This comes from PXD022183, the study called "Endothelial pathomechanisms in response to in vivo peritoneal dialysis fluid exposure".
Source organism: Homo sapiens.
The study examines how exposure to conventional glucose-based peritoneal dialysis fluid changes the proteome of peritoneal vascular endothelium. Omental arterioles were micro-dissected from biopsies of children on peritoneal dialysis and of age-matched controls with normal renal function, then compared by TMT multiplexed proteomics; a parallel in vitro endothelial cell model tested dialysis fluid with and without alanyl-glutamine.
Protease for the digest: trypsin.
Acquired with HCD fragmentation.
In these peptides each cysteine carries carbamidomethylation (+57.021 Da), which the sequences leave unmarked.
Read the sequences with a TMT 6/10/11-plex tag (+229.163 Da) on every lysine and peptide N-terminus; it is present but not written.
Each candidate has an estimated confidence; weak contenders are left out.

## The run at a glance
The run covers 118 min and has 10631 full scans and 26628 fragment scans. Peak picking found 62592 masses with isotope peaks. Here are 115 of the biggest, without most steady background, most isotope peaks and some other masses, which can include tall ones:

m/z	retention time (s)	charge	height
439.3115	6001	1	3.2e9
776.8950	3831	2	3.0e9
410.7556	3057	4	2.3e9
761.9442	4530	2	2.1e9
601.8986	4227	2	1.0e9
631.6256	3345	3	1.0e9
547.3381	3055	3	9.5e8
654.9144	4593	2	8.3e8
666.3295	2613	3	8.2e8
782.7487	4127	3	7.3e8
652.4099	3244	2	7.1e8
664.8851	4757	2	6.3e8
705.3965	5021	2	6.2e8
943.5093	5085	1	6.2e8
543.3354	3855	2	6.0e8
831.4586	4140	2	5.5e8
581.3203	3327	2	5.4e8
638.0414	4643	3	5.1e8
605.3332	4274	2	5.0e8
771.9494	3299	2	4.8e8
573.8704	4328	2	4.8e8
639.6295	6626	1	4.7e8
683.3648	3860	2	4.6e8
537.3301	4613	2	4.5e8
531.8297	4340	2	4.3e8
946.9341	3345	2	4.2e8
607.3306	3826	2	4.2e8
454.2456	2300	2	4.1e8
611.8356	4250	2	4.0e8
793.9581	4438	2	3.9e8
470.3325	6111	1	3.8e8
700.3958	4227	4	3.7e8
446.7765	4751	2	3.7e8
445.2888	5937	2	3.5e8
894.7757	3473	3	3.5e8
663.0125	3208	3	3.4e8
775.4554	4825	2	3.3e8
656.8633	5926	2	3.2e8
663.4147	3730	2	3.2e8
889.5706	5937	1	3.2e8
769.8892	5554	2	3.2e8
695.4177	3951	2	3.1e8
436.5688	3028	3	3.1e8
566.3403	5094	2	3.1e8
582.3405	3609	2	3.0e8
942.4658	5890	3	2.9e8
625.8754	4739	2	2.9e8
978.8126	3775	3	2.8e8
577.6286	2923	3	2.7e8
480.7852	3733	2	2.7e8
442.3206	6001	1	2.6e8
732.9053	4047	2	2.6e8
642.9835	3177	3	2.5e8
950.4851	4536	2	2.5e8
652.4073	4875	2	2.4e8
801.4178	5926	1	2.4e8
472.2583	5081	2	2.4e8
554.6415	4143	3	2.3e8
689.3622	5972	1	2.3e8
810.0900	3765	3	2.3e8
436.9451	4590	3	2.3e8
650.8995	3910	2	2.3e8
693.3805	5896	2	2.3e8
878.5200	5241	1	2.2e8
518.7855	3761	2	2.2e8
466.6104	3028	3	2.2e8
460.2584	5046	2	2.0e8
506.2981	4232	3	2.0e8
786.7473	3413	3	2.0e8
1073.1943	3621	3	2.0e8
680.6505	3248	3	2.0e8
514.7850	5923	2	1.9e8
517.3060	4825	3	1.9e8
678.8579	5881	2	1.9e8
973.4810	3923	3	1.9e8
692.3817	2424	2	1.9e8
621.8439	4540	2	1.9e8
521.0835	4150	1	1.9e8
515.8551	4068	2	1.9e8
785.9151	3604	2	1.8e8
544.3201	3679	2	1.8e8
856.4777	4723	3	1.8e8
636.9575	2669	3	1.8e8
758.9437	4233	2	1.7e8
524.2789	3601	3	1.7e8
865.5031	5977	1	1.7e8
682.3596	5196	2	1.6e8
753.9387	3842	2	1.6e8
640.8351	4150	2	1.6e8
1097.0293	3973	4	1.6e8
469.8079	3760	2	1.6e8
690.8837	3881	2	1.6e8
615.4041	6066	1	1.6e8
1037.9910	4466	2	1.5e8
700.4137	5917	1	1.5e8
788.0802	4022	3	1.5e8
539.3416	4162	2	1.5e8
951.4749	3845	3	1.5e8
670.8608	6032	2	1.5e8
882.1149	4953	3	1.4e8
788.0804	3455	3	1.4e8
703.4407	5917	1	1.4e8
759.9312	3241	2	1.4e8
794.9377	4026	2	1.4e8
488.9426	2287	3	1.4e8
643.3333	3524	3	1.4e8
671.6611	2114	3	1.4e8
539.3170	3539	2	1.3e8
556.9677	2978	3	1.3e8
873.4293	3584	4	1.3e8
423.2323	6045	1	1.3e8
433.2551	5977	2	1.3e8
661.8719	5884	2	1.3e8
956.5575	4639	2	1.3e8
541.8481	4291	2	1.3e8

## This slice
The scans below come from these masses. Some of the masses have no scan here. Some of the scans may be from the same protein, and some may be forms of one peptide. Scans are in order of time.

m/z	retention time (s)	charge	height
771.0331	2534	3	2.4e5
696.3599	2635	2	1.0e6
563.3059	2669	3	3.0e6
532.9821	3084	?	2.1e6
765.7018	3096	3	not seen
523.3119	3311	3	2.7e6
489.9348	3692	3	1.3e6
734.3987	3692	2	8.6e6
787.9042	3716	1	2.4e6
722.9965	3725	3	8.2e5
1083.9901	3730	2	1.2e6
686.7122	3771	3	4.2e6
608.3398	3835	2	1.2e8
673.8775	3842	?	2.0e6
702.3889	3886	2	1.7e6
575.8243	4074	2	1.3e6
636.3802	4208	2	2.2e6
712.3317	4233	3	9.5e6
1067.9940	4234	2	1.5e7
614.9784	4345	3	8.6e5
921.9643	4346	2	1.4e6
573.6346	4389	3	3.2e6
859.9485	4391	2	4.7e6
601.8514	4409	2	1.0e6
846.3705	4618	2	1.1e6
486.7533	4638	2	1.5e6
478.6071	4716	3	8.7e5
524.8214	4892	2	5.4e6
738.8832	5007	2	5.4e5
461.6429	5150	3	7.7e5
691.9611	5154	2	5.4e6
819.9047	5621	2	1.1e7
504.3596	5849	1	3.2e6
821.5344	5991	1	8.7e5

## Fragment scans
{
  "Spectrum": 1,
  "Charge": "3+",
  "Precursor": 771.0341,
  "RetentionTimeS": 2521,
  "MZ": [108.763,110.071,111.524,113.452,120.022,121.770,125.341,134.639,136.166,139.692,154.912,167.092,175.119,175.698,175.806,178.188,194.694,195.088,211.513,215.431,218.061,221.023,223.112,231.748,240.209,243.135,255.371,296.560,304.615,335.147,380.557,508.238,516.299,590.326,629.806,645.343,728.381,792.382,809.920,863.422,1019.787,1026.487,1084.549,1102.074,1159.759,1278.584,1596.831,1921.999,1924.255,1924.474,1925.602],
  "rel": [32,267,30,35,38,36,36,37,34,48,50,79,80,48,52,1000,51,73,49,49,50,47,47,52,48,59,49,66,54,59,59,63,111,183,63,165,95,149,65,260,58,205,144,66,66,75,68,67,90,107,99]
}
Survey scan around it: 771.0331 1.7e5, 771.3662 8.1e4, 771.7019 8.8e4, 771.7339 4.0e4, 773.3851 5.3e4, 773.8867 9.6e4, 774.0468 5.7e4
Interpretation: TGQEM[+15.9949]IEGGHYASDNVTTR, 90%
Matched peaks: immonium H (110.071); y1 (175.119); b3 (516.299); y5 (590.326); b4 (645.343); b5-64 (728.381); b5 (792.382); y8 (863.422); y9 (1026.487); b9-64 (1084.549)

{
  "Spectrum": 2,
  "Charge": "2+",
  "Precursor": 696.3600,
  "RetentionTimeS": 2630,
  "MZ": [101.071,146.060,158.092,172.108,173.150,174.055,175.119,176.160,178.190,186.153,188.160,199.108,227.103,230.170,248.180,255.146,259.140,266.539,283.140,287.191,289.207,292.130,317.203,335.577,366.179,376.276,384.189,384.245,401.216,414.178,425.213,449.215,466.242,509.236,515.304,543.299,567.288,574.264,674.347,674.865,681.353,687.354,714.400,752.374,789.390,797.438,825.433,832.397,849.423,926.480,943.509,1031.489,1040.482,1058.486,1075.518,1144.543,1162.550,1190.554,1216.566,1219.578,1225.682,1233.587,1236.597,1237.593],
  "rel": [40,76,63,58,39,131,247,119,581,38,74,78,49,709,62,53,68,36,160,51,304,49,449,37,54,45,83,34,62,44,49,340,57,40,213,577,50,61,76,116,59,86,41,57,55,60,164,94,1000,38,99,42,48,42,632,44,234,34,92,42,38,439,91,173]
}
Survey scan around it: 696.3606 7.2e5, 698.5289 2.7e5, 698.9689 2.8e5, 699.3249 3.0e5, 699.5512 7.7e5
Interpretation: SPEPGQTW[+3.9949]TR, 90%
Matched peaks: immonium Q (101.071); y1-17 (158.092); y1 (175.119); internal PE-28 (199.108); internal PE (227.103); cleaved tag (230.170); y2-17 (259.140); internal PGQ (283.140); a1 (289.207); internal TW[+3.9949] (292.130); b1 (317.203); internal PGQT (384.189); y7^2 (425.213); y3-17 (449.215); y3 (466.242); internal PEPGQ (509.236); a3 (515.304); b3 (543.299); y4 (567.288); internal PGQTW[+3.9949] (574.264); precursor-18^2 (687.354); y6 (752.374); a6 (797.438); b6 (825.433); y7-17 (832.397); y7 (849.423); b7 (926.480); y9-17 (1058.486); y9 (1075.518)

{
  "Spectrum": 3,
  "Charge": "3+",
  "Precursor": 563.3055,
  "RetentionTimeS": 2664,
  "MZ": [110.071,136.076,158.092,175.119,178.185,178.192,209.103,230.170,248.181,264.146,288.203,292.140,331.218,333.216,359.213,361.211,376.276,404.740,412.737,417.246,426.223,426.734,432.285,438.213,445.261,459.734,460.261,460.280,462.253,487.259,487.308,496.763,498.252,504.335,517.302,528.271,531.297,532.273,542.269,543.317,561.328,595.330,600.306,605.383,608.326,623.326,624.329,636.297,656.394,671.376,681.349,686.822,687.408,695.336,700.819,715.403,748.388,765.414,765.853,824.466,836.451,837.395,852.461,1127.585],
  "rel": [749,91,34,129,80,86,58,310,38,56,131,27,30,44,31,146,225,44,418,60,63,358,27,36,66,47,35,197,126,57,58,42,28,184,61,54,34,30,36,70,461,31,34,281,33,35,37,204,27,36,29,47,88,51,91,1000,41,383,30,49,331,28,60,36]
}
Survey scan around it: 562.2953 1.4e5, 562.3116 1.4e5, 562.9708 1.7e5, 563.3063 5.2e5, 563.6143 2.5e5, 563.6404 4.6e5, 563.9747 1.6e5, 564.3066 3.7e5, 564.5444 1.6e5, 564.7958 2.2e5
Interpretation: MVTPGHACTQK, 99%
Matched peaks: immonium H (110.071); internal HA (209.103); cleaved tag (230.170); internal PGH (292.140); a1 (333.216); b1 (361.211); y1 (376.276); b6^2 (426.734); a2 (432.285); b2 (460.280); b7^2 (462.253); y6^2 (487.259); y2-17 (487.308); y2 (504.335); b8^2 (542.269); b3-18 (543.317); b3 (561.328); y3 (605.383); a5 (687.408); b5 (715.403); y4-17 (748.388); y4 (765.414); a6 (824.466); y5 (836.451); b6 (852.461); y8 (1127.585)

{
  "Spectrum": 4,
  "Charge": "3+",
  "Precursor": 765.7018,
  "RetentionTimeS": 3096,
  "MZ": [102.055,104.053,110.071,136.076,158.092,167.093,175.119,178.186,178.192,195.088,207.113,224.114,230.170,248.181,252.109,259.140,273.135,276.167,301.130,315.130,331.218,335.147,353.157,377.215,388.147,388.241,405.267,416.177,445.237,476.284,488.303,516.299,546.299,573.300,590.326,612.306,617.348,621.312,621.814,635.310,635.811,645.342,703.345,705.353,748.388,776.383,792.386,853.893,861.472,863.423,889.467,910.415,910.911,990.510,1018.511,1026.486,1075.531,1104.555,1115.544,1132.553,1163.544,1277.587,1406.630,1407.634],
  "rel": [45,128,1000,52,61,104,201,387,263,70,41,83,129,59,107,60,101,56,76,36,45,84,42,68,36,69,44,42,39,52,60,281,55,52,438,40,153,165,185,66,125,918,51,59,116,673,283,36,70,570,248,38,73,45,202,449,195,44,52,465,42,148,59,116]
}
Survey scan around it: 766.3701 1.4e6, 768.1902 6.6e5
Compared with scan 1, the neutral mass is about 16.00 Da lighter. The peaks in common include that scan's b3, b4, y1, y5, y8 and y9. Moved by the same mass: that scan's b5 to 776.383.
Interpretation: TGQEMIEGGHYASDNVTTR, 99%
Matched peaks: immonium E (102.055); immonium M (104.053); immonium H (110.071); immonium Y (136.076); y1-17 (158.092); internal GH-28 (167.093); y1 (175.119); internal GH (195.088); cleaved tag (230.170); internal GGH (252.109); y2-17 (259.140); internal HY-28 (273.135); y2 (276.167); internal HY (301.130); internal GQE (315.130); b1 (331.218); y3 (377.215); internal ASDN (388.147); b2 (388.241); internal SDNV (416.177); y4 (476.284); a3 (488.303); b3 (516.299); y5-17 (573.300); y5 (590.326); a4 (617.348); b10^2 (635.310); b4 (645.342); y6 (705.353); a5 (748.388); b5 (776.383); y7 (792.386); a6 (861.472); y8 (863.423); b6 (889.467); b15^2 (910.415); b15^2 iso1 (910.911); a7 (990.510); b7 (1018.511); y9 (1026.486); b8 (1075.531); a9 (1104.555); b9 (1132.553); y10 (1163.544); y12 (1277.587); y13 (1406.630)

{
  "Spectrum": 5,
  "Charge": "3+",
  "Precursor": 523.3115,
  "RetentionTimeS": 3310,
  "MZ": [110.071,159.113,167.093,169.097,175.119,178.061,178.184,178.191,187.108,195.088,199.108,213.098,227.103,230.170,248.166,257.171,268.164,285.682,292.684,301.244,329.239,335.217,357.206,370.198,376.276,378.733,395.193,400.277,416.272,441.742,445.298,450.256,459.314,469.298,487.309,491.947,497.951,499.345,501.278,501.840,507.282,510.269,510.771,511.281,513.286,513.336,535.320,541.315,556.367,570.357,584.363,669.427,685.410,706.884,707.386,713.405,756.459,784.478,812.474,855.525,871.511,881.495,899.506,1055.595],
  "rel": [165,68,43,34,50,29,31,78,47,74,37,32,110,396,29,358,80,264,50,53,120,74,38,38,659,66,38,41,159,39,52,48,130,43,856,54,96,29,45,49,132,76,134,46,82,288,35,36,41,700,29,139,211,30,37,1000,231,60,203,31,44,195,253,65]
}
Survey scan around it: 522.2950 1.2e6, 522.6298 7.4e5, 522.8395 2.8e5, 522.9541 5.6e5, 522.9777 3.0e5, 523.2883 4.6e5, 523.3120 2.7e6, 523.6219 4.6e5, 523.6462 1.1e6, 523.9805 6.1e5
Interpretation: VSAPEVSVGHK, 99%
Matched peaks: immonium H (110.071); internal VS-28 (159.113); internal GH-28 (167.093); internal AP (169.097); internal VS (187.108); internal GH (195.088); internal PE-28 (199.108); internal PE (227.103); cleaved tag (230.170); y2^2 (257.171); y3^2 (285.682); a1 (301.244); b1 (329.239); y4^2 (335.217); y1 (376.276); y5^2 (378.733); b2 (416.272); a3 (459.314); b3-18 (469.298); b3 (487.309); y2 (513.336); y8^2 (541.315); a4 (556.367); y3 (570.357); b4 (584.363); y4 (669.427); a5 (685.410); b5 (713.405); y5 (756.459); a6 (784.478); b6 (812.474); y6 (855.525); a7 (871.511); b7-18 (881.495); b7 (899.506); b9 (1055.595)

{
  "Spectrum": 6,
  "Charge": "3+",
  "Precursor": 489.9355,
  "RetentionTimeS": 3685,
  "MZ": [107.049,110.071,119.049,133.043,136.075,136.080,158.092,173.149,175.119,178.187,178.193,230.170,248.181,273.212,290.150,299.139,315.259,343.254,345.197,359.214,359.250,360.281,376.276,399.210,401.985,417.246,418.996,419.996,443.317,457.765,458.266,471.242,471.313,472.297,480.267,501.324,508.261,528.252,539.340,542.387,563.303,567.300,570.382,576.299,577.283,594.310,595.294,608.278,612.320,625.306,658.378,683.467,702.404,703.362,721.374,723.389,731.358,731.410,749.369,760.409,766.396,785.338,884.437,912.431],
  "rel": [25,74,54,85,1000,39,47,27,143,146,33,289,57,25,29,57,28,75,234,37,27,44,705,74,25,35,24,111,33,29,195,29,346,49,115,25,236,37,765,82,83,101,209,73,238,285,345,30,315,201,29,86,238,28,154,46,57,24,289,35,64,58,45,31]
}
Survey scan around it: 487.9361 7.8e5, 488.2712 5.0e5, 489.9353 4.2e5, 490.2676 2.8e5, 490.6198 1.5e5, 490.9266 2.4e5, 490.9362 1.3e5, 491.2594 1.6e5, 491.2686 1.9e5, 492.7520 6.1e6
Interpretation: LQVLCPEHSR, 99%
Matched peaks: immonium H (110.071); immonium C(cam) (133.043); y1-17 (158.092); y1 (175.119); cleaved tag (230.170); a1 (315.259); b1 (343.254); y3 (399.210); a2 (443.317); b2 (471.313); y4 (528.252); a3 (542.387); b3 (570.382); y5-17 (608.278); y5 (625.306); b4 (683.467); y6 (785.338)

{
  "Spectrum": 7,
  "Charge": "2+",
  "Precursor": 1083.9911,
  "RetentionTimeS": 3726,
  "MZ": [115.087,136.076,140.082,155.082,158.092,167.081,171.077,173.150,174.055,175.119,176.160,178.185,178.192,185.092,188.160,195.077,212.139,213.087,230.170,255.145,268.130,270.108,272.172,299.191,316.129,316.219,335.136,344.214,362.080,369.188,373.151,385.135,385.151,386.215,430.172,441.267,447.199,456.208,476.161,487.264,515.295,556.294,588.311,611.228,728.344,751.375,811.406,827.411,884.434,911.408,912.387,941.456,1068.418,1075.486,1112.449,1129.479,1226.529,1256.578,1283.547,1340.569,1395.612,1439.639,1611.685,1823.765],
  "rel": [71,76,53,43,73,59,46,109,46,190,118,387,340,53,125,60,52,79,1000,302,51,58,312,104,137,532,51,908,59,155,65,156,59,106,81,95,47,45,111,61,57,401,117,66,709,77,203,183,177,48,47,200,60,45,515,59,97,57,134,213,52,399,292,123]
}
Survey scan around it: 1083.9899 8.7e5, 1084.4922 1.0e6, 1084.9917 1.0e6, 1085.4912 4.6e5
Interpretation: NPDGDVGGPW[+31.9898]CYTTNPR, 90%
Matched peaks: immonium Y (136.076); internal GP (155.082); y1-17 (158.092); y1 (175.119); internal PD-28 (185.092); internal PD (213.087); cleaved tag (230.170); y2-17 (255.145); internal PDG (270.108); y2 (272.172); internal PW[+31.9898] (316.129); a1 (316.219); b1 (344.214); y3-17 (369.188); internal GPW[+31.9898] (373.151); internal PDGD (385.135); y3 (386.215); internal GGPW[+31.9898] (430.172); b2 (441.267); internal PW[+31.9898]C (476.161); y4 (487.264); b3 (556.294); y5 (588.311); b5 (728.344); y6 (751.375); b6 (827.411); b7 (884.434); y7 (911.408); y16^2 (912.387); b8 (941.456); precursor-17^2 (1075.486); y8-17 (1112.449); y8 (1129.479); y9 (1226.529); b10 (1256.578); y10 (1283.547); y11 (1340.569); y12 (1439.639); y14 (1611.685); y16 (1823.765)

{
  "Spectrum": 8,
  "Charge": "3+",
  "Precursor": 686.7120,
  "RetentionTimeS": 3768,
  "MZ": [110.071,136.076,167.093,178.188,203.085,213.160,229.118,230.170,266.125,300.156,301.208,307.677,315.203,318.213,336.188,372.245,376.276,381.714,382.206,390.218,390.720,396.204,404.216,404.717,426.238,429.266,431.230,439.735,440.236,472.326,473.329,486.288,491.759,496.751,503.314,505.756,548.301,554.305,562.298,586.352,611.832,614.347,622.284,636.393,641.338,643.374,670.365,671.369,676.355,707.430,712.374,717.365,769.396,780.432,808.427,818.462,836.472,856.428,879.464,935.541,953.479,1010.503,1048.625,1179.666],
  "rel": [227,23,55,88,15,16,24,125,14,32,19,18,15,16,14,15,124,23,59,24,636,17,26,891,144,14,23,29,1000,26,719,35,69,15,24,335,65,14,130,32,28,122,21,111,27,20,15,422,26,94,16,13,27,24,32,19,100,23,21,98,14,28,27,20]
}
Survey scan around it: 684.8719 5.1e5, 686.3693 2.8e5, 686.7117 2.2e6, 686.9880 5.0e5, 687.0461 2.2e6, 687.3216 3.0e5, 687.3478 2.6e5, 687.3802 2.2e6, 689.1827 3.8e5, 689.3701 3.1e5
Interpretation: AAGGQGHAMIVEAYPK, 99%
Matched peaks: immonium H (110.071); immonium Y (136.076); internal AM (203.085); internal IV (213.160); internal VE (229.118); cleaved tag (230.170); internal GHA (266.125); internal VEA (300.156); b1 (301.208); b2 (372.245); y1 (376.276); b7-17^2 (396.204); b7^2 (404.717); b3 (429.266); b8-18^2 (431.230); b8^2 (440.236); y2 (473.329); b4 (486.288); b9-18^2 (496.751); b9^2 (505.756); b10^2 (562.298); a5 (586.352); b11^2 (611.832); b5 (614.347); y3 (636.393); a6 (643.374); b6 (671.369); b12^2 (676.355); y4 (707.430); a7 (780.432); b7 (808.427); y5-18 (818.462); y5 (836.472); b8 (879.464); y6 (935.541); b9 (1010.503); y7 (1048.625); y8 (1179.666)

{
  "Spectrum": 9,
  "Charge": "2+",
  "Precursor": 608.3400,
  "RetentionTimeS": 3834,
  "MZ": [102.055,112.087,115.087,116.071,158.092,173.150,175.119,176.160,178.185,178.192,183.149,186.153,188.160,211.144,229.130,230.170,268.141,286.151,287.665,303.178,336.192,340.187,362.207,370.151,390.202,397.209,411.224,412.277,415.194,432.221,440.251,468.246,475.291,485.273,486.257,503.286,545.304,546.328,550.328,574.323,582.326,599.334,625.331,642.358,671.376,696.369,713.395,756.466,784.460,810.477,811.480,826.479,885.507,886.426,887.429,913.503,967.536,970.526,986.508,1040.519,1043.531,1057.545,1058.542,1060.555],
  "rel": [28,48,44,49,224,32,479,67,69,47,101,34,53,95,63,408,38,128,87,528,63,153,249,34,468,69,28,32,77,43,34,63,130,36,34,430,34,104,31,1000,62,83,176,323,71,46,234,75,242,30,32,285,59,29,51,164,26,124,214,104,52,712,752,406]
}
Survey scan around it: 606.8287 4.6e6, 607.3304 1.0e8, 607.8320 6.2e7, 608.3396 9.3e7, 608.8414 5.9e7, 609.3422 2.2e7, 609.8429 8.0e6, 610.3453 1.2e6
Interpretation: CLAPLEGAR, 99%
Matched peaks: immonium E (102.055); immonium R-17 (112.087); y1-17 (158.092); y1 (175.119); internal PL-28 (183.149); internal PL (211.144); y2-17 (229.130); cleaved tag (230.170); y3-17 (286.151); y3 (303.178); internal PLE (340.187); a1 (362.207); b1 (390.202); internal PLEG (397.209); internal APLE (411.224); y4-17 (415.194); y4 (432.221); internal PLEGA (468.246); a2 (475.291); b2-18 (485.273); b2 (503.286); y5 (545.304); a3 (546.328); b3 (574.323); precursor-18^2 (599.334); y6-17 (625.331); y6 (642.358); b4 (671.376); y7-17 (696.369); y7 (713.395); a5 (756.466); b5 (784.460); y8 (826.479); a6 (885.507); b6 (913.503); b7 (970.526)

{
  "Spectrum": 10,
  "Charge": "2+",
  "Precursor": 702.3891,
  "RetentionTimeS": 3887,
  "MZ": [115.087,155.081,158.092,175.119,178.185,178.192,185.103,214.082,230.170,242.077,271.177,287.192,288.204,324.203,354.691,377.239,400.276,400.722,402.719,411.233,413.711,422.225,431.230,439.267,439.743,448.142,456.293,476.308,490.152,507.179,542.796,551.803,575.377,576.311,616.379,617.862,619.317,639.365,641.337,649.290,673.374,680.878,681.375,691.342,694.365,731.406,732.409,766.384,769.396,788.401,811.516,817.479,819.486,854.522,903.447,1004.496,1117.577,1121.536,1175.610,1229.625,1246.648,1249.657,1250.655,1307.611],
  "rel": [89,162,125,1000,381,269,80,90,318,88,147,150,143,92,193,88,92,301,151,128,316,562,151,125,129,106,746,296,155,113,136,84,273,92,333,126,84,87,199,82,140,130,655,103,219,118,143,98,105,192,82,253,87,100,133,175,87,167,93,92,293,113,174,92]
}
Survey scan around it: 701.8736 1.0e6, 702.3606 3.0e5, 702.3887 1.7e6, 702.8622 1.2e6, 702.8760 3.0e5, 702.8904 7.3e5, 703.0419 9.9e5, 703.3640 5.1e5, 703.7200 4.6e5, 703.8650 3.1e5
Interpretation: GLGTDDNTLIR, 99%
Matched peaks: y1-17 (158.092); y1 (175.119); cleaved tag (230.170); y2-17 (271.177); b1 (287.192); y2 (288.204); b2 (400.276); y5 (616.379); b5 (673.374); y6 (731.406); b6 (788.401); y9 (1004.496); y10 (1117.577)

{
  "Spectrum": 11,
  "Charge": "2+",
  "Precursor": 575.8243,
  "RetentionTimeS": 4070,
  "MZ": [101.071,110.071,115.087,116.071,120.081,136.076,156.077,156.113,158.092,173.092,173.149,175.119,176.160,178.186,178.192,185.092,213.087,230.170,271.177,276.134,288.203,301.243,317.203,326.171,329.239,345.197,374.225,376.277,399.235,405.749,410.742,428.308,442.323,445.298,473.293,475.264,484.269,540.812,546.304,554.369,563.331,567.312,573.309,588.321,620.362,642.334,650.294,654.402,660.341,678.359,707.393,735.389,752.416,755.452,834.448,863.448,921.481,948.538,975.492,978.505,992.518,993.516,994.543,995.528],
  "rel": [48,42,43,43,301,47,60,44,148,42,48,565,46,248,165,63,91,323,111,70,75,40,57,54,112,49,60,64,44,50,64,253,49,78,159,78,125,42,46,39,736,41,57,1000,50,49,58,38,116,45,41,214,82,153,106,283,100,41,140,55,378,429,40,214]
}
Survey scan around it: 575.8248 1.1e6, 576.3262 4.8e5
Interpretation: SGVDFQLR, 99%
Matched peaks: immonium Q (101.071); immonium F (120.081); y1-17 (158.092); y1 (175.119); cleaved tag (230.170); y2-17 (271.177); internal FQ (276.134); y2 (288.203); b1 (317.203); b2 (374.225); y3-17 (399.235); a3 (445.298); b3 (473.293); y4-17 (546.304); y4 (563.331); precursor-17^2 (567.312); b4 (588.321); y5-18 (660.341); y5 (678.359); a5 (707.393); b5 (735.389); y7 (834.448); b6 (863.448)

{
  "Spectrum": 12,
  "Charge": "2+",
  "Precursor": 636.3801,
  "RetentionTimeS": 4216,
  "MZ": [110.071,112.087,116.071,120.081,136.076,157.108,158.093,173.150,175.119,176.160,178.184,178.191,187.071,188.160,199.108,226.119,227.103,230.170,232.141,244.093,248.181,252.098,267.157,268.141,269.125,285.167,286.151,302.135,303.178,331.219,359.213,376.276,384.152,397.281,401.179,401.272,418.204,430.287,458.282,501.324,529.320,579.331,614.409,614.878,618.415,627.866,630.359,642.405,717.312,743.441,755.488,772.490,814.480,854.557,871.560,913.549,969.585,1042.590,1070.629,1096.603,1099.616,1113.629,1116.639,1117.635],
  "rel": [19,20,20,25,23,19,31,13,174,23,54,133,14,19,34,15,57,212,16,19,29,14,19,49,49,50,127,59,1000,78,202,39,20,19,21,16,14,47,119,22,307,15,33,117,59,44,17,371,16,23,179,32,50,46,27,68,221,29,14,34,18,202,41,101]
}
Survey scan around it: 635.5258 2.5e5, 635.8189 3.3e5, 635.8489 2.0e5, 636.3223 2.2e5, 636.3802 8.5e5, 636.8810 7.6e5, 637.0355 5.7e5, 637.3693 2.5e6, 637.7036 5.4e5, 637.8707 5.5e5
Interpretation: EVAIIVDQR, 99%
Matched peaks: immonium R-17 (112.087); y1-18 (157.108); y1-17 (158.093); y1 (175.119); cleaved tag (230.170); internal DQ (244.093); y2-18 (285.167); y2-17 (286.151); y2 (303.178); a1 (331.219); b1 (359.213); internal VAII (397.281); y3-17 (401.179); y3 (418.204); a2 (430.287); b2 (458.282); a3 (501.324); b3 (529.320); a4 (614.409); precursor-17^2 (627.866); y5 (630.359); b4 (642.405); y6 (743.441); b5 (755.488); y7 (814.480); b6 (854.557); y8 (913.549); b7 (969.585)

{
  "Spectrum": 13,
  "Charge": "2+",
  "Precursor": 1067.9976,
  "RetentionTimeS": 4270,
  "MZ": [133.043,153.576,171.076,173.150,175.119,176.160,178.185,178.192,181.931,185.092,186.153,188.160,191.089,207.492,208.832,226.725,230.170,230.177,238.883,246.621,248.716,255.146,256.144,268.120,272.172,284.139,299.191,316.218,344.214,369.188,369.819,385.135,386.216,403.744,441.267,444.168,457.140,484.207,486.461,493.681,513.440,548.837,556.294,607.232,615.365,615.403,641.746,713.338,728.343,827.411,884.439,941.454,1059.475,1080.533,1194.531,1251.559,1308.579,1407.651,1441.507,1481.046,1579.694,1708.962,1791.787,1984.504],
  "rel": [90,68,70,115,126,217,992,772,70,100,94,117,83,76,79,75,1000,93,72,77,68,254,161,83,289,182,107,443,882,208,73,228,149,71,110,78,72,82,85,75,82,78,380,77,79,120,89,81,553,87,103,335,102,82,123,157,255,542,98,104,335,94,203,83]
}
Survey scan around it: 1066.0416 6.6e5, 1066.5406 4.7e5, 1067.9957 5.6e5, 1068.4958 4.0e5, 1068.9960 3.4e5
Compared with scan 7, this peptide measures about 31.99 Da lighter. Shared peaks include scan 7's b3, b5, b6, b7, b8, y1, y2 and y3. Shifted by that mass: that scan's y9 to 1194.531, y10 to 1251.559, y11 to 1308.579, y12 to 1407.651, y14 to 1579.694.
Interpretation: NPDGDVGGPWCYTTNPR, 99%
Matched peaks: immonium C(cam) (133.043); y1 (175.119); cleaved tag (230.170); y2-17 (255.146); internal PW-28 (256.144); y2 (272.172); internal PW (284.139); a1 (316.218); b1 (344.214); y3-17 (369.188); internal PDGD (385.135); y3 (386.216); b2 (441.267); internal PWC (444.168); internal PDGDV (484.207); b3 (556.294); internal PWCY (607.232); b5 (728.343); b6 (827.411); b7 (884.439); b8 (941.454); precursor-17^2 (1059.475); y9 (1194.531); y10 (1251.559); y11 (1308.579); y12 (1407.651); y14 (1579.694); y16 (1791.787)

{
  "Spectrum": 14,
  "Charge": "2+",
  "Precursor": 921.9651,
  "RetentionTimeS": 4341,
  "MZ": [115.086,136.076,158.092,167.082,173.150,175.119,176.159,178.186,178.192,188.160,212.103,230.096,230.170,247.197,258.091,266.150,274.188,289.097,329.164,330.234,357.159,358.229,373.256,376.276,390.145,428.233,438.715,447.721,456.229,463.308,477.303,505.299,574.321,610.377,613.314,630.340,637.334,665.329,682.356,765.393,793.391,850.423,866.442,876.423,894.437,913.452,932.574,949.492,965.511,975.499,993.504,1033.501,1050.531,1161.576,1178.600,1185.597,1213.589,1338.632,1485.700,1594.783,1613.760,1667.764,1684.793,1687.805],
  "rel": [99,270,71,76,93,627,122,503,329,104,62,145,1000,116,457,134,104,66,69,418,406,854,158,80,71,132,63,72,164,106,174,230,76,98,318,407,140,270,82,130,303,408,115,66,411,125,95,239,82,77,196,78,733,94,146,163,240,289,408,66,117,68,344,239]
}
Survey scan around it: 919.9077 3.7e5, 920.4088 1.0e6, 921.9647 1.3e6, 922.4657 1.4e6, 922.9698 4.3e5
Interpretation: QFCQTVGYPCVVR, 99%
Matched peaks: immonium Y (136.076); y1-17 (158.092); y1 (175.119); internal PC-28 (230.096); cleaved tag (230.170); internal PC (258.091); y2 (274.188); internal CQ (289.097); a1 (330.234); internal PCV (357.159); b1 (358.229); y3 (373.256); internal CQT (390.145); internal PCVV (456.229); a2 (477.303); b2 (505.299); y5-17 (613.314); y5 (630.340); a3 (637.334); b3 (665.329); a4 (765.393); b4 (793.391); y7 (850.423); a5 (866.442); b5-18 (876.423); b5 (894.437); precursor-17^2 (913.452); y8 (949.492); a6 (965.511); b6-18 (975.499); b6 (993.504); b7-17 (1033.501); b7 (1050.531); y10-17 (1161.576); y10 (1178.600); a8 (1185.597); b8 (1213.589); y11 (1338.632); y12 (1485.700)

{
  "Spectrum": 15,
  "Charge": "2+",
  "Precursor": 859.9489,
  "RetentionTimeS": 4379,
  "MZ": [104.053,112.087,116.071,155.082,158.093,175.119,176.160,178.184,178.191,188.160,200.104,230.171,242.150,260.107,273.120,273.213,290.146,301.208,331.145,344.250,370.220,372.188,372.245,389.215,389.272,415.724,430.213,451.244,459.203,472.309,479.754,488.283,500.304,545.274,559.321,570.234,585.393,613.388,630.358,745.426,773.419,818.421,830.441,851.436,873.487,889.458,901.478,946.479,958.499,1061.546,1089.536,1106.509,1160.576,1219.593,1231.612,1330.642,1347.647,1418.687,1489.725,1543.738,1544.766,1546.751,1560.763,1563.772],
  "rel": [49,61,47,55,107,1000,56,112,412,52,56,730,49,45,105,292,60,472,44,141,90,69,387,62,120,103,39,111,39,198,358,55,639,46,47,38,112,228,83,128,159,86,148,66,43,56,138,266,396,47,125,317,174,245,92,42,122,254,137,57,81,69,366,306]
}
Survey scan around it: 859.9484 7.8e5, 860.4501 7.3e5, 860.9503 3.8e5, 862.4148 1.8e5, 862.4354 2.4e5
Interpretation: AAQLCGAGMAAVVDR, 99%
Matched peaks: immonium M (104.053); immonium R-17 (112.087); y1-17 (158.093); y1 (175.119); internal AQ (200.104); cleaved tag (230.171); internal QL (242.150); internal AGM (260.107); y2-17 (273.120); a1 (273.213); y2 (290.146); b1 (301.208); internal LCG (331.145); a2 (344.250); y3-17 (372.188); b2 (372.245); y3 (389.215); internal QLCG (459.203); a3 (472.309); y4 (488.283); b3 (500.304); y5 (559.321); a4 (585.393); b4 (613.388); y6 (630.358); a5 (745.426); b5 (773.419); y8 (818.421); b6 (830.441); precursor-17^2 (851.436); a7 (873.487); y9 (889.458); b7 (901.478); y10 (946.479); b8 (958.499); a9 (1061.546); b9 (1089.536); y11 (1106.509); b10 (1160.576); y12 (1219.593); b11 (1231.612); y13 (1347.647); y14 (1418.687); b14 (1544.766)

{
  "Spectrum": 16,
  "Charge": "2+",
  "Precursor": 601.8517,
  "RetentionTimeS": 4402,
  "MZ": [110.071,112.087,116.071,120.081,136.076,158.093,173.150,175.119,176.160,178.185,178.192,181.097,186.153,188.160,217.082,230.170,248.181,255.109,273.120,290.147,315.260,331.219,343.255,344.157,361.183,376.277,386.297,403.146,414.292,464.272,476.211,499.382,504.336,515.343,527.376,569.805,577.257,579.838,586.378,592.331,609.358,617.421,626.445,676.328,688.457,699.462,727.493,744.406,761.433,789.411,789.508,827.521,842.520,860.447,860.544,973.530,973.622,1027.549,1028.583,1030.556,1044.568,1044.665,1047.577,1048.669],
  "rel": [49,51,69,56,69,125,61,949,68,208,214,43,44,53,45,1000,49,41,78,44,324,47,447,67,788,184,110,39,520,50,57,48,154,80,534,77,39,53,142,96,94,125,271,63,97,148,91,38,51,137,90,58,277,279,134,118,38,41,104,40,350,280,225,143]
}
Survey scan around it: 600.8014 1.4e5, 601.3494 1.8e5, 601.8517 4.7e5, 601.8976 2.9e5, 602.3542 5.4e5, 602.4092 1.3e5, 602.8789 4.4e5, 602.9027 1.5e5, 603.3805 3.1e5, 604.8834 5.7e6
Interpretation: LALVTDADR, 99%
Matched peaks: immonium R-17 (112.087); y1-17 (158.093); y1 (175.119); internal TD (217.082); cleaved tag (230.170); y2-17 (273.120); y2 (290.147); a1 (315.260); b1 (343.255); y3-17 (344.157); y3 (361.183); a2 (386.297); internal TDAD (403.146); b2 (414.292); y4 (476.211); a3 (499.382); b3 (527.376); y5 (577.257); b4 (626.445); y6 (676.328); b5 (727.493); y7 (789.411); b6 (842.520); y8 (860.447); b8 (1028.583)

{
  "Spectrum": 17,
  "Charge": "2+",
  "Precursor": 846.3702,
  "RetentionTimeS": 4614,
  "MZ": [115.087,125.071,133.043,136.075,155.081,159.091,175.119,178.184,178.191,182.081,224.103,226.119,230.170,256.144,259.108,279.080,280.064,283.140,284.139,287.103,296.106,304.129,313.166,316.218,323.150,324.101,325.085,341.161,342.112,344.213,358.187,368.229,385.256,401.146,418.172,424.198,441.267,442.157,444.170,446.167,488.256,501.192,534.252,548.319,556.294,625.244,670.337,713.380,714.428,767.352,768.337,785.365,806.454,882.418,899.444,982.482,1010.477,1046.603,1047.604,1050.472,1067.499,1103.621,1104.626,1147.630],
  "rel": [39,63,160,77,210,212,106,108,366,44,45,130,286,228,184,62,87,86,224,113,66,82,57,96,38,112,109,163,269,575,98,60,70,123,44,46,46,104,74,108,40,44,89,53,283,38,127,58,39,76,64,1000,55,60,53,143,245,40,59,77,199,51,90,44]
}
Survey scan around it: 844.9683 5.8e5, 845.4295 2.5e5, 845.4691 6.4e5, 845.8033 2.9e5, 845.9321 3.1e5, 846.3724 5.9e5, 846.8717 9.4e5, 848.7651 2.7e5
Interpretation: NPDNDPQGPWCY, 99%
Matched peaks: immonium C(cam) (133.043); immonium Y (136.075); internal GP (155.081); immonium W (159.091); y1 (182.081); internal PQ (226.119); cleaved tag (230.170); internal PW-28 (256.144); internal PQG (283.140); internal PW (284.139); a1 (316.218); y2-18 (324.101); internal GPW (341.161); y2 (342.112); b1 (344.213); b2 (441.267); internal PDND (442.157); internal PWC (444.170); internal GPWC (501.192); b3 (556.294); y4 (625.244); b4 (670.337); b5-18 (767.352); b5-17 (768.337); b5 (785.365); b6 (882.418); a7 (982.482); b7 (1010.477); b8-17 (1050.472); b8 (1067.499)

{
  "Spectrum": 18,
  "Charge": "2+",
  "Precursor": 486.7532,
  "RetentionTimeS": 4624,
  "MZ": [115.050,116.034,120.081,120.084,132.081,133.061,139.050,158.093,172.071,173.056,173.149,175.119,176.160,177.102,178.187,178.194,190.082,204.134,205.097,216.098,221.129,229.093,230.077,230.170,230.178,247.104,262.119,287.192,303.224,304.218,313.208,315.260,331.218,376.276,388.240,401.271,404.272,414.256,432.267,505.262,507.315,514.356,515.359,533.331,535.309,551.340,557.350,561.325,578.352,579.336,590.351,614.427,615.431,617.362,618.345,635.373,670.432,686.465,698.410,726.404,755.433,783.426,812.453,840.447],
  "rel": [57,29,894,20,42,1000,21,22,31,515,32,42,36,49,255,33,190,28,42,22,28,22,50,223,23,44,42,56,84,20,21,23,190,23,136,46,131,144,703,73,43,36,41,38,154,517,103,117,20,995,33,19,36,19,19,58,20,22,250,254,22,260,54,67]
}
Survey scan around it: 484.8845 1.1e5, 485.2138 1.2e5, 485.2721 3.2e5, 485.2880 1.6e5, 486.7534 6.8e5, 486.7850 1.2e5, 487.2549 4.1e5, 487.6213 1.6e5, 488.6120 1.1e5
Interpretation: TTFFGGN, 99%
Matched peaks: y1-18 (115.050); y1-17 (116.034); immonium F (120.081); y1 (133.061); y2-18 (172.071); y2-17 (173.056); internal FG-28 (177.102); y2 (190.082); internal FG (205.097); y3-18 (229.093); y3-17 (230.077); cleaved tag (230.170); y3 (247.104); internal FGG (262.119); a1 (303.224); b1 (331.218); a2 (404.272); b2-18 (414.256); b2 (432.267); a3 (551.340); b3-18 (561.325); b3 (579.336); a4 (698.410); b4 (726.404); a5 (755.433); b5 (783.426); a6 (812.453); b6 (840.447)

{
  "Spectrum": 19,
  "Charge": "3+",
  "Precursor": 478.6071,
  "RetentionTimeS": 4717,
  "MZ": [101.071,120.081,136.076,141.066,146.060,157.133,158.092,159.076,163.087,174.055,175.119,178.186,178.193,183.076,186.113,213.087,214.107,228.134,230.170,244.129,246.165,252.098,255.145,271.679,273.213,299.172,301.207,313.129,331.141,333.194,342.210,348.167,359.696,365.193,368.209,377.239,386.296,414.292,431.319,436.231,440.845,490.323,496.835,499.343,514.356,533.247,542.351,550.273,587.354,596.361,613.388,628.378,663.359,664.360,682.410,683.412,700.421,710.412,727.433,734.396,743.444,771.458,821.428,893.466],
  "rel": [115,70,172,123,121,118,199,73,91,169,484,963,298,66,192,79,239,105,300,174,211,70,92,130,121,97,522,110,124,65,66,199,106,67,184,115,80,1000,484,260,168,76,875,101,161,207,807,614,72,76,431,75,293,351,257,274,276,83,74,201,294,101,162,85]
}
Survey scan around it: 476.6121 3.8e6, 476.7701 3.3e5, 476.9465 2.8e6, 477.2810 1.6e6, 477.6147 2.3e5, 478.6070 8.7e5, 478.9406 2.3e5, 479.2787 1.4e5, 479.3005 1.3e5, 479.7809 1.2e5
Interpretation: ALQASALNAW[+3.9949]R, 90%
Matched peaks: immonium Q (101.071); internal AS-18 (141.066); y1-17 (158.092); internal AS (159.076); y1 (175.119); internal LN (228.134); cleaved tag (230.170); a1 (273.213); internal ALN (299.172); b1 (301.207); y2-17 (348.167); y2 (365.193); a2 (386.296); b2 (414.292); y3 (436.231); a3 (514.356); y4-17 (533.247); b3 (542.351); y4 (550.273); b4-17 (596.361); b4 (613.388); y5 (663.359); b5-18 (682.410); b5 (700.421); y6 (734.396); b6 (771.458); y7 (821.428)

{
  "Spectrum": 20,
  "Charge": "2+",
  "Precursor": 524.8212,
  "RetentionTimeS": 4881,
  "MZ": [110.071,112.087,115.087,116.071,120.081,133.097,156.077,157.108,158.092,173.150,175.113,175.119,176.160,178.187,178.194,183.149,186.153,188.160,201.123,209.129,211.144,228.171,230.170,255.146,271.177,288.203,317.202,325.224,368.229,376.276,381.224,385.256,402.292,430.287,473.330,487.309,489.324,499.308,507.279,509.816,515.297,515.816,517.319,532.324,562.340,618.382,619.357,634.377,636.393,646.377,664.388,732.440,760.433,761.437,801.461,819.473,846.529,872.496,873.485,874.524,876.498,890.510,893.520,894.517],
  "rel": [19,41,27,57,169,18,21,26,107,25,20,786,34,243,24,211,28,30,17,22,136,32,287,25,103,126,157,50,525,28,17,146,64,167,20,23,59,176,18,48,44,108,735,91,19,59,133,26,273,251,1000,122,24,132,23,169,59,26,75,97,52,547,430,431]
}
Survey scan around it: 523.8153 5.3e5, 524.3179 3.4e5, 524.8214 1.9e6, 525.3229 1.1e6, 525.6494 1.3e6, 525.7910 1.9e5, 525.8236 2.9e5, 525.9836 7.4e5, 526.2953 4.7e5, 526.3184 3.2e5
Interpretation: SLSFPIR, 99%
Matched peaks: immonium R-17 (112.087); immonium F (120.081); y1-18 (157.108); y1-17 (158.092); y1 (175.119); internal PI-28 (183.149); internal LS (201.123); internal PI (211.144); cleaved tag (230.170); y2-17 (271.177); y2 (288.203); b1 (317.202); y3-17 (368.229); y3 (385.256); a2 (402.292); b2 (430.287); a3 (489.324); b3-18 (499.308); y4-17 (515.297); precursor-18^2 (515.816); b3 (517.319); y4 (532.324); y5 (619.357); a4 (636.393); b4-18 (646.377); b4 (664.388); y6 (732.440); b5 (761.437); a6 (846.529); b6 (874.524)

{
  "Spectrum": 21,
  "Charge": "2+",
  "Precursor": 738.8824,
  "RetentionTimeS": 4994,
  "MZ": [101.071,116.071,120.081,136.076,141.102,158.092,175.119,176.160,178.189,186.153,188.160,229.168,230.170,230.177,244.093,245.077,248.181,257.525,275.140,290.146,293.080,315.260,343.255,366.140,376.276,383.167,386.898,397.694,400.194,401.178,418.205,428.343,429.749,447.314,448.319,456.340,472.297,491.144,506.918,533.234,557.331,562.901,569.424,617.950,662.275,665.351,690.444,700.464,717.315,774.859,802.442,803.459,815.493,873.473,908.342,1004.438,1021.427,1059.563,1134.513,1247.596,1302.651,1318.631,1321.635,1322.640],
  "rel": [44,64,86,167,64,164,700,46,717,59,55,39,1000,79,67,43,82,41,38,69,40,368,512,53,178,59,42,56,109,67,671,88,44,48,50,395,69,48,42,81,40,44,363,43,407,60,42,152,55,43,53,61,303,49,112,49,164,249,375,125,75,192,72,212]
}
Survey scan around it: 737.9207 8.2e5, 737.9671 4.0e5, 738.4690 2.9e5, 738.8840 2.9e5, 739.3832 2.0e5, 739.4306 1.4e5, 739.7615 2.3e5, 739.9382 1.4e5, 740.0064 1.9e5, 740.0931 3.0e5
Interpretation: ILLMDEDQDR, 99%
Matched peaks: immonium Q (101.071); y1-17 (158.092); y1 (175.119); cleaved tag (230.170); internal DQ (244.093); internal DE (245.077); y2 (290.146); a1 (315.260); b1 (343.255); y3-18 (400.194); y3-17 (401.178); y3 (418.205); a2 (428.343); b2 (456.340); internal MDED (491.144); y4 (533.234); b3 (569.424); y5 (662.275); b4 (700.464); b5 (815.493); y7 (908.342); y8 (1021.427); b7 (1059.563); y9 (1134.513); b9 (1302.651)

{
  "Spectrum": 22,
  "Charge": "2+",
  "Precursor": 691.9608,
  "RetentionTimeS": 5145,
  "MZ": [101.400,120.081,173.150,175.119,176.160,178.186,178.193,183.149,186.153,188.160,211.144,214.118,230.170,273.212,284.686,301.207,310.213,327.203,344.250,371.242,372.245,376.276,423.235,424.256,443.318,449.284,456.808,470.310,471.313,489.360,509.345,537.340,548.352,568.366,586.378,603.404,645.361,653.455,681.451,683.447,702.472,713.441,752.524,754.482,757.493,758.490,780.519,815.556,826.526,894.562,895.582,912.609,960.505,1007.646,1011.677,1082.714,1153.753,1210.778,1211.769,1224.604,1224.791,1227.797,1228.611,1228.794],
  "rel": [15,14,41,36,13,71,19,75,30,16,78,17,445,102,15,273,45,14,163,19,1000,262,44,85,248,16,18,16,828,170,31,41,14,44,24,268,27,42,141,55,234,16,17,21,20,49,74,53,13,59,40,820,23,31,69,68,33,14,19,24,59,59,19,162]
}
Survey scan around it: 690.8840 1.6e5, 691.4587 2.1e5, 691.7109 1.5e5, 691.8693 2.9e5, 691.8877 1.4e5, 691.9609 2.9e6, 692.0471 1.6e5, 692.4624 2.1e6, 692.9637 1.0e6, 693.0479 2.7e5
Interpretation: AAVPIVNLK, 99%
Matched peaks: internal PI-28 (183.149); internal PI (211.144); internal VN (214.118); cleaved tag (230.170); a1 (273.212); b1 (301.207); internal VPI (310.213); internal IVN (327.203); a2 (344.250); b2 (372.245); y1 (376.276); internal PIVN (424.256); a3 (443.318); y6^2 (456.808); b3 (471.313); y2 (489.360); internal PIVNL (537.340); b4 (568.366); y3-17 (586.378); y3 (603.404); a5 (653.455); b5 (681.451); precursor-17^2 (683.447); y4 (702.472); a6 (752.524); b6 (780.519); y5 (815.556); b7 (894.562); y6-17 (895.582); y6 (912.609); b8 (1007.646); y7 (1011.677); y8 (1082.714)

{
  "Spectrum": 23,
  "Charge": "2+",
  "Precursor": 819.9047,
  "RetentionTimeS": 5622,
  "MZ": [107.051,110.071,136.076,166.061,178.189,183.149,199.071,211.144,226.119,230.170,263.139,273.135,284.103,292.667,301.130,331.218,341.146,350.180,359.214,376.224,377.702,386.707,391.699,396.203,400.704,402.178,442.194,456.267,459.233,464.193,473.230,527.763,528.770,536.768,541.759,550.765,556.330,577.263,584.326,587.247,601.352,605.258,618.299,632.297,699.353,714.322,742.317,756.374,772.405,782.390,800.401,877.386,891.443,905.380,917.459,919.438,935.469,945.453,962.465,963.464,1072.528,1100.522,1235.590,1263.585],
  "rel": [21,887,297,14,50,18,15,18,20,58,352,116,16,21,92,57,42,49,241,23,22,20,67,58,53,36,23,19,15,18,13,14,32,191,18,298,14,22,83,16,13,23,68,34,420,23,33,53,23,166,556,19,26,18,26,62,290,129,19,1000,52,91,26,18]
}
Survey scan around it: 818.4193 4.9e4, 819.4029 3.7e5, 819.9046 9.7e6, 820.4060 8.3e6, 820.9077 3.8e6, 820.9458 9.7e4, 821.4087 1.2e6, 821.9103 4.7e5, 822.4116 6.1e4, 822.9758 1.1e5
Interpretation: EPQDTYHYLPF, 99%
Matched peaks: immonium H (110.071); immonium Y (136.076); internal LP-28 (183.149); internal LP (211.144); internal PQ (226.119); cleaved tag (230.170); y2 (263.139); internal YH-28 (273.135); internal YH (301.130); a1 (331.218); internal PQD (341.146); b1 (359.214); y3 (376.224); internal TYH (402.178); internal PQDT (442.194); b2 (456.267); internal YHY (464.193); b7-18^2 (541.759); b7^2 (550.765); a3 (556.330); b3 (584.326); internal PQDTY (605.258); b8^2 (632.297); b4 (699.353); internal PQDTYH (742.317); a5 (772.405); b5-18 (782.390); b5 (800.401); a6 (935.469); b6-18 (945.453); b6 (963.464); a7 (1072.528); b7 (1100.522); a8 (1235.590); b8 (1263.585)

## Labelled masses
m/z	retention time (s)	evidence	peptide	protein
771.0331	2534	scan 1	TGQEM[+15.9949]IEGGHYASDNVTTR	SPTA1
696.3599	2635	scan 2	SPEPGQTW[+3.9949]TR	AHNAK
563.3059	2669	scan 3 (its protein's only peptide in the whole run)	MVTPGHACTQK	ALDOA (rests on one peptide)
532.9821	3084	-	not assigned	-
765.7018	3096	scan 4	TGQEMIEGGHYASDNVTTR	SPTA1
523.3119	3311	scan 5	VSAPEVSVGHK	AHNAK
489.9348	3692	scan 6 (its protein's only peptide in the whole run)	LQVLCPEHSR	CXXC1 (rests on one peptide)
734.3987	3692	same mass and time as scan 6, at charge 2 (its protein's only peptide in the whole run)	LQVLCPEHSR	CXXC1 (rests on one peptide)
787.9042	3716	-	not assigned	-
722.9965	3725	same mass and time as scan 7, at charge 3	NPDGDVGGPW[+31.9898]CYTTNPR	PLG
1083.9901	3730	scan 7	NPDGDVGGPW[+31.9898]CYTTNPR	PLG
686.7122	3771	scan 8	AAGGQGHAMIVEAYPK	HADHB
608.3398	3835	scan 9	CLAPLEGAR	A1BG
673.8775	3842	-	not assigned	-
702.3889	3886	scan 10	GLGTDDNTLIR	ANXA4
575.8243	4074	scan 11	SGVDFQLR	A1BG
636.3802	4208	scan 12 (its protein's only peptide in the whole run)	EVAIIVDQR	DGLUCY (rests on one peptide)
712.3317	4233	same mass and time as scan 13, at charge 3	NPDGDVGGPWCYTTNPR	PLG
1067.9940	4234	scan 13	NPDGDVGGPWCYTTNPR	PLG
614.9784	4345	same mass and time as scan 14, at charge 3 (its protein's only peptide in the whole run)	QFCQTVGYPCVVR	CAD (rests on one peptide)
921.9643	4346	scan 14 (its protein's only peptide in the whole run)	QFCQTVGYPCVVR	CAD (rests on one peptide)
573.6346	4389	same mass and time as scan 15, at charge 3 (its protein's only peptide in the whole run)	AAQLCGAGMAAVVDR	HK2 (rests on one peptide)
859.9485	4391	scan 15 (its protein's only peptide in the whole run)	AAQLCGAGMAAVVDR	HK2 (rests on one peptide)
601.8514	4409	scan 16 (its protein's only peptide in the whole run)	LALVTDADR	TMEM63B (rests on one peptide)
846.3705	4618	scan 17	NPDNDPQGPWCY	PLG
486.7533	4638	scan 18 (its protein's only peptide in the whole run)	TTFFGGN	GSTO1 (rests on one peptide)
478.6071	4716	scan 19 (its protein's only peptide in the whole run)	ALQASALNAW[+3.9949]R	ALDOC (rests on one peptide)
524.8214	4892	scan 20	SLSFPIR	GLUD1 (or a close relative)
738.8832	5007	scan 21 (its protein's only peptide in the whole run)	ILLMDEDQDR	SEMA3C (rests on one peptide)
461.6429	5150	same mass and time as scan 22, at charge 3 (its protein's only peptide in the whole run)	AAVPIVNLK	COL18A1 (rests on one peptide)
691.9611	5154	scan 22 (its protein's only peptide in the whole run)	AAVPIVNLK	COL18A1 (rests on one peptide)
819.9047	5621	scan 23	EPQDTYHYLPF	CLU
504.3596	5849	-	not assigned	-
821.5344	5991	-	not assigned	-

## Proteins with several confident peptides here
- Scans 2 and 5: 2 peptides of Neuroblast differentiation-associated protein AHNAK (AHNAK, Q09666). These scans cover residues 93-102 and 331-341 of its 5890 residues.
- Scans 7, 13 and 17: 2 peptides of Plasminogen (PLG, P00747). These scans cover residues 154-165 and 533-549 of its 810 residues.
- Scans 9 and 11: 2 peptides of Alpha-1B-glycoprotein (A1BG, P04217). These scans cover residues 237-244 and 325-333 of its 495 residues.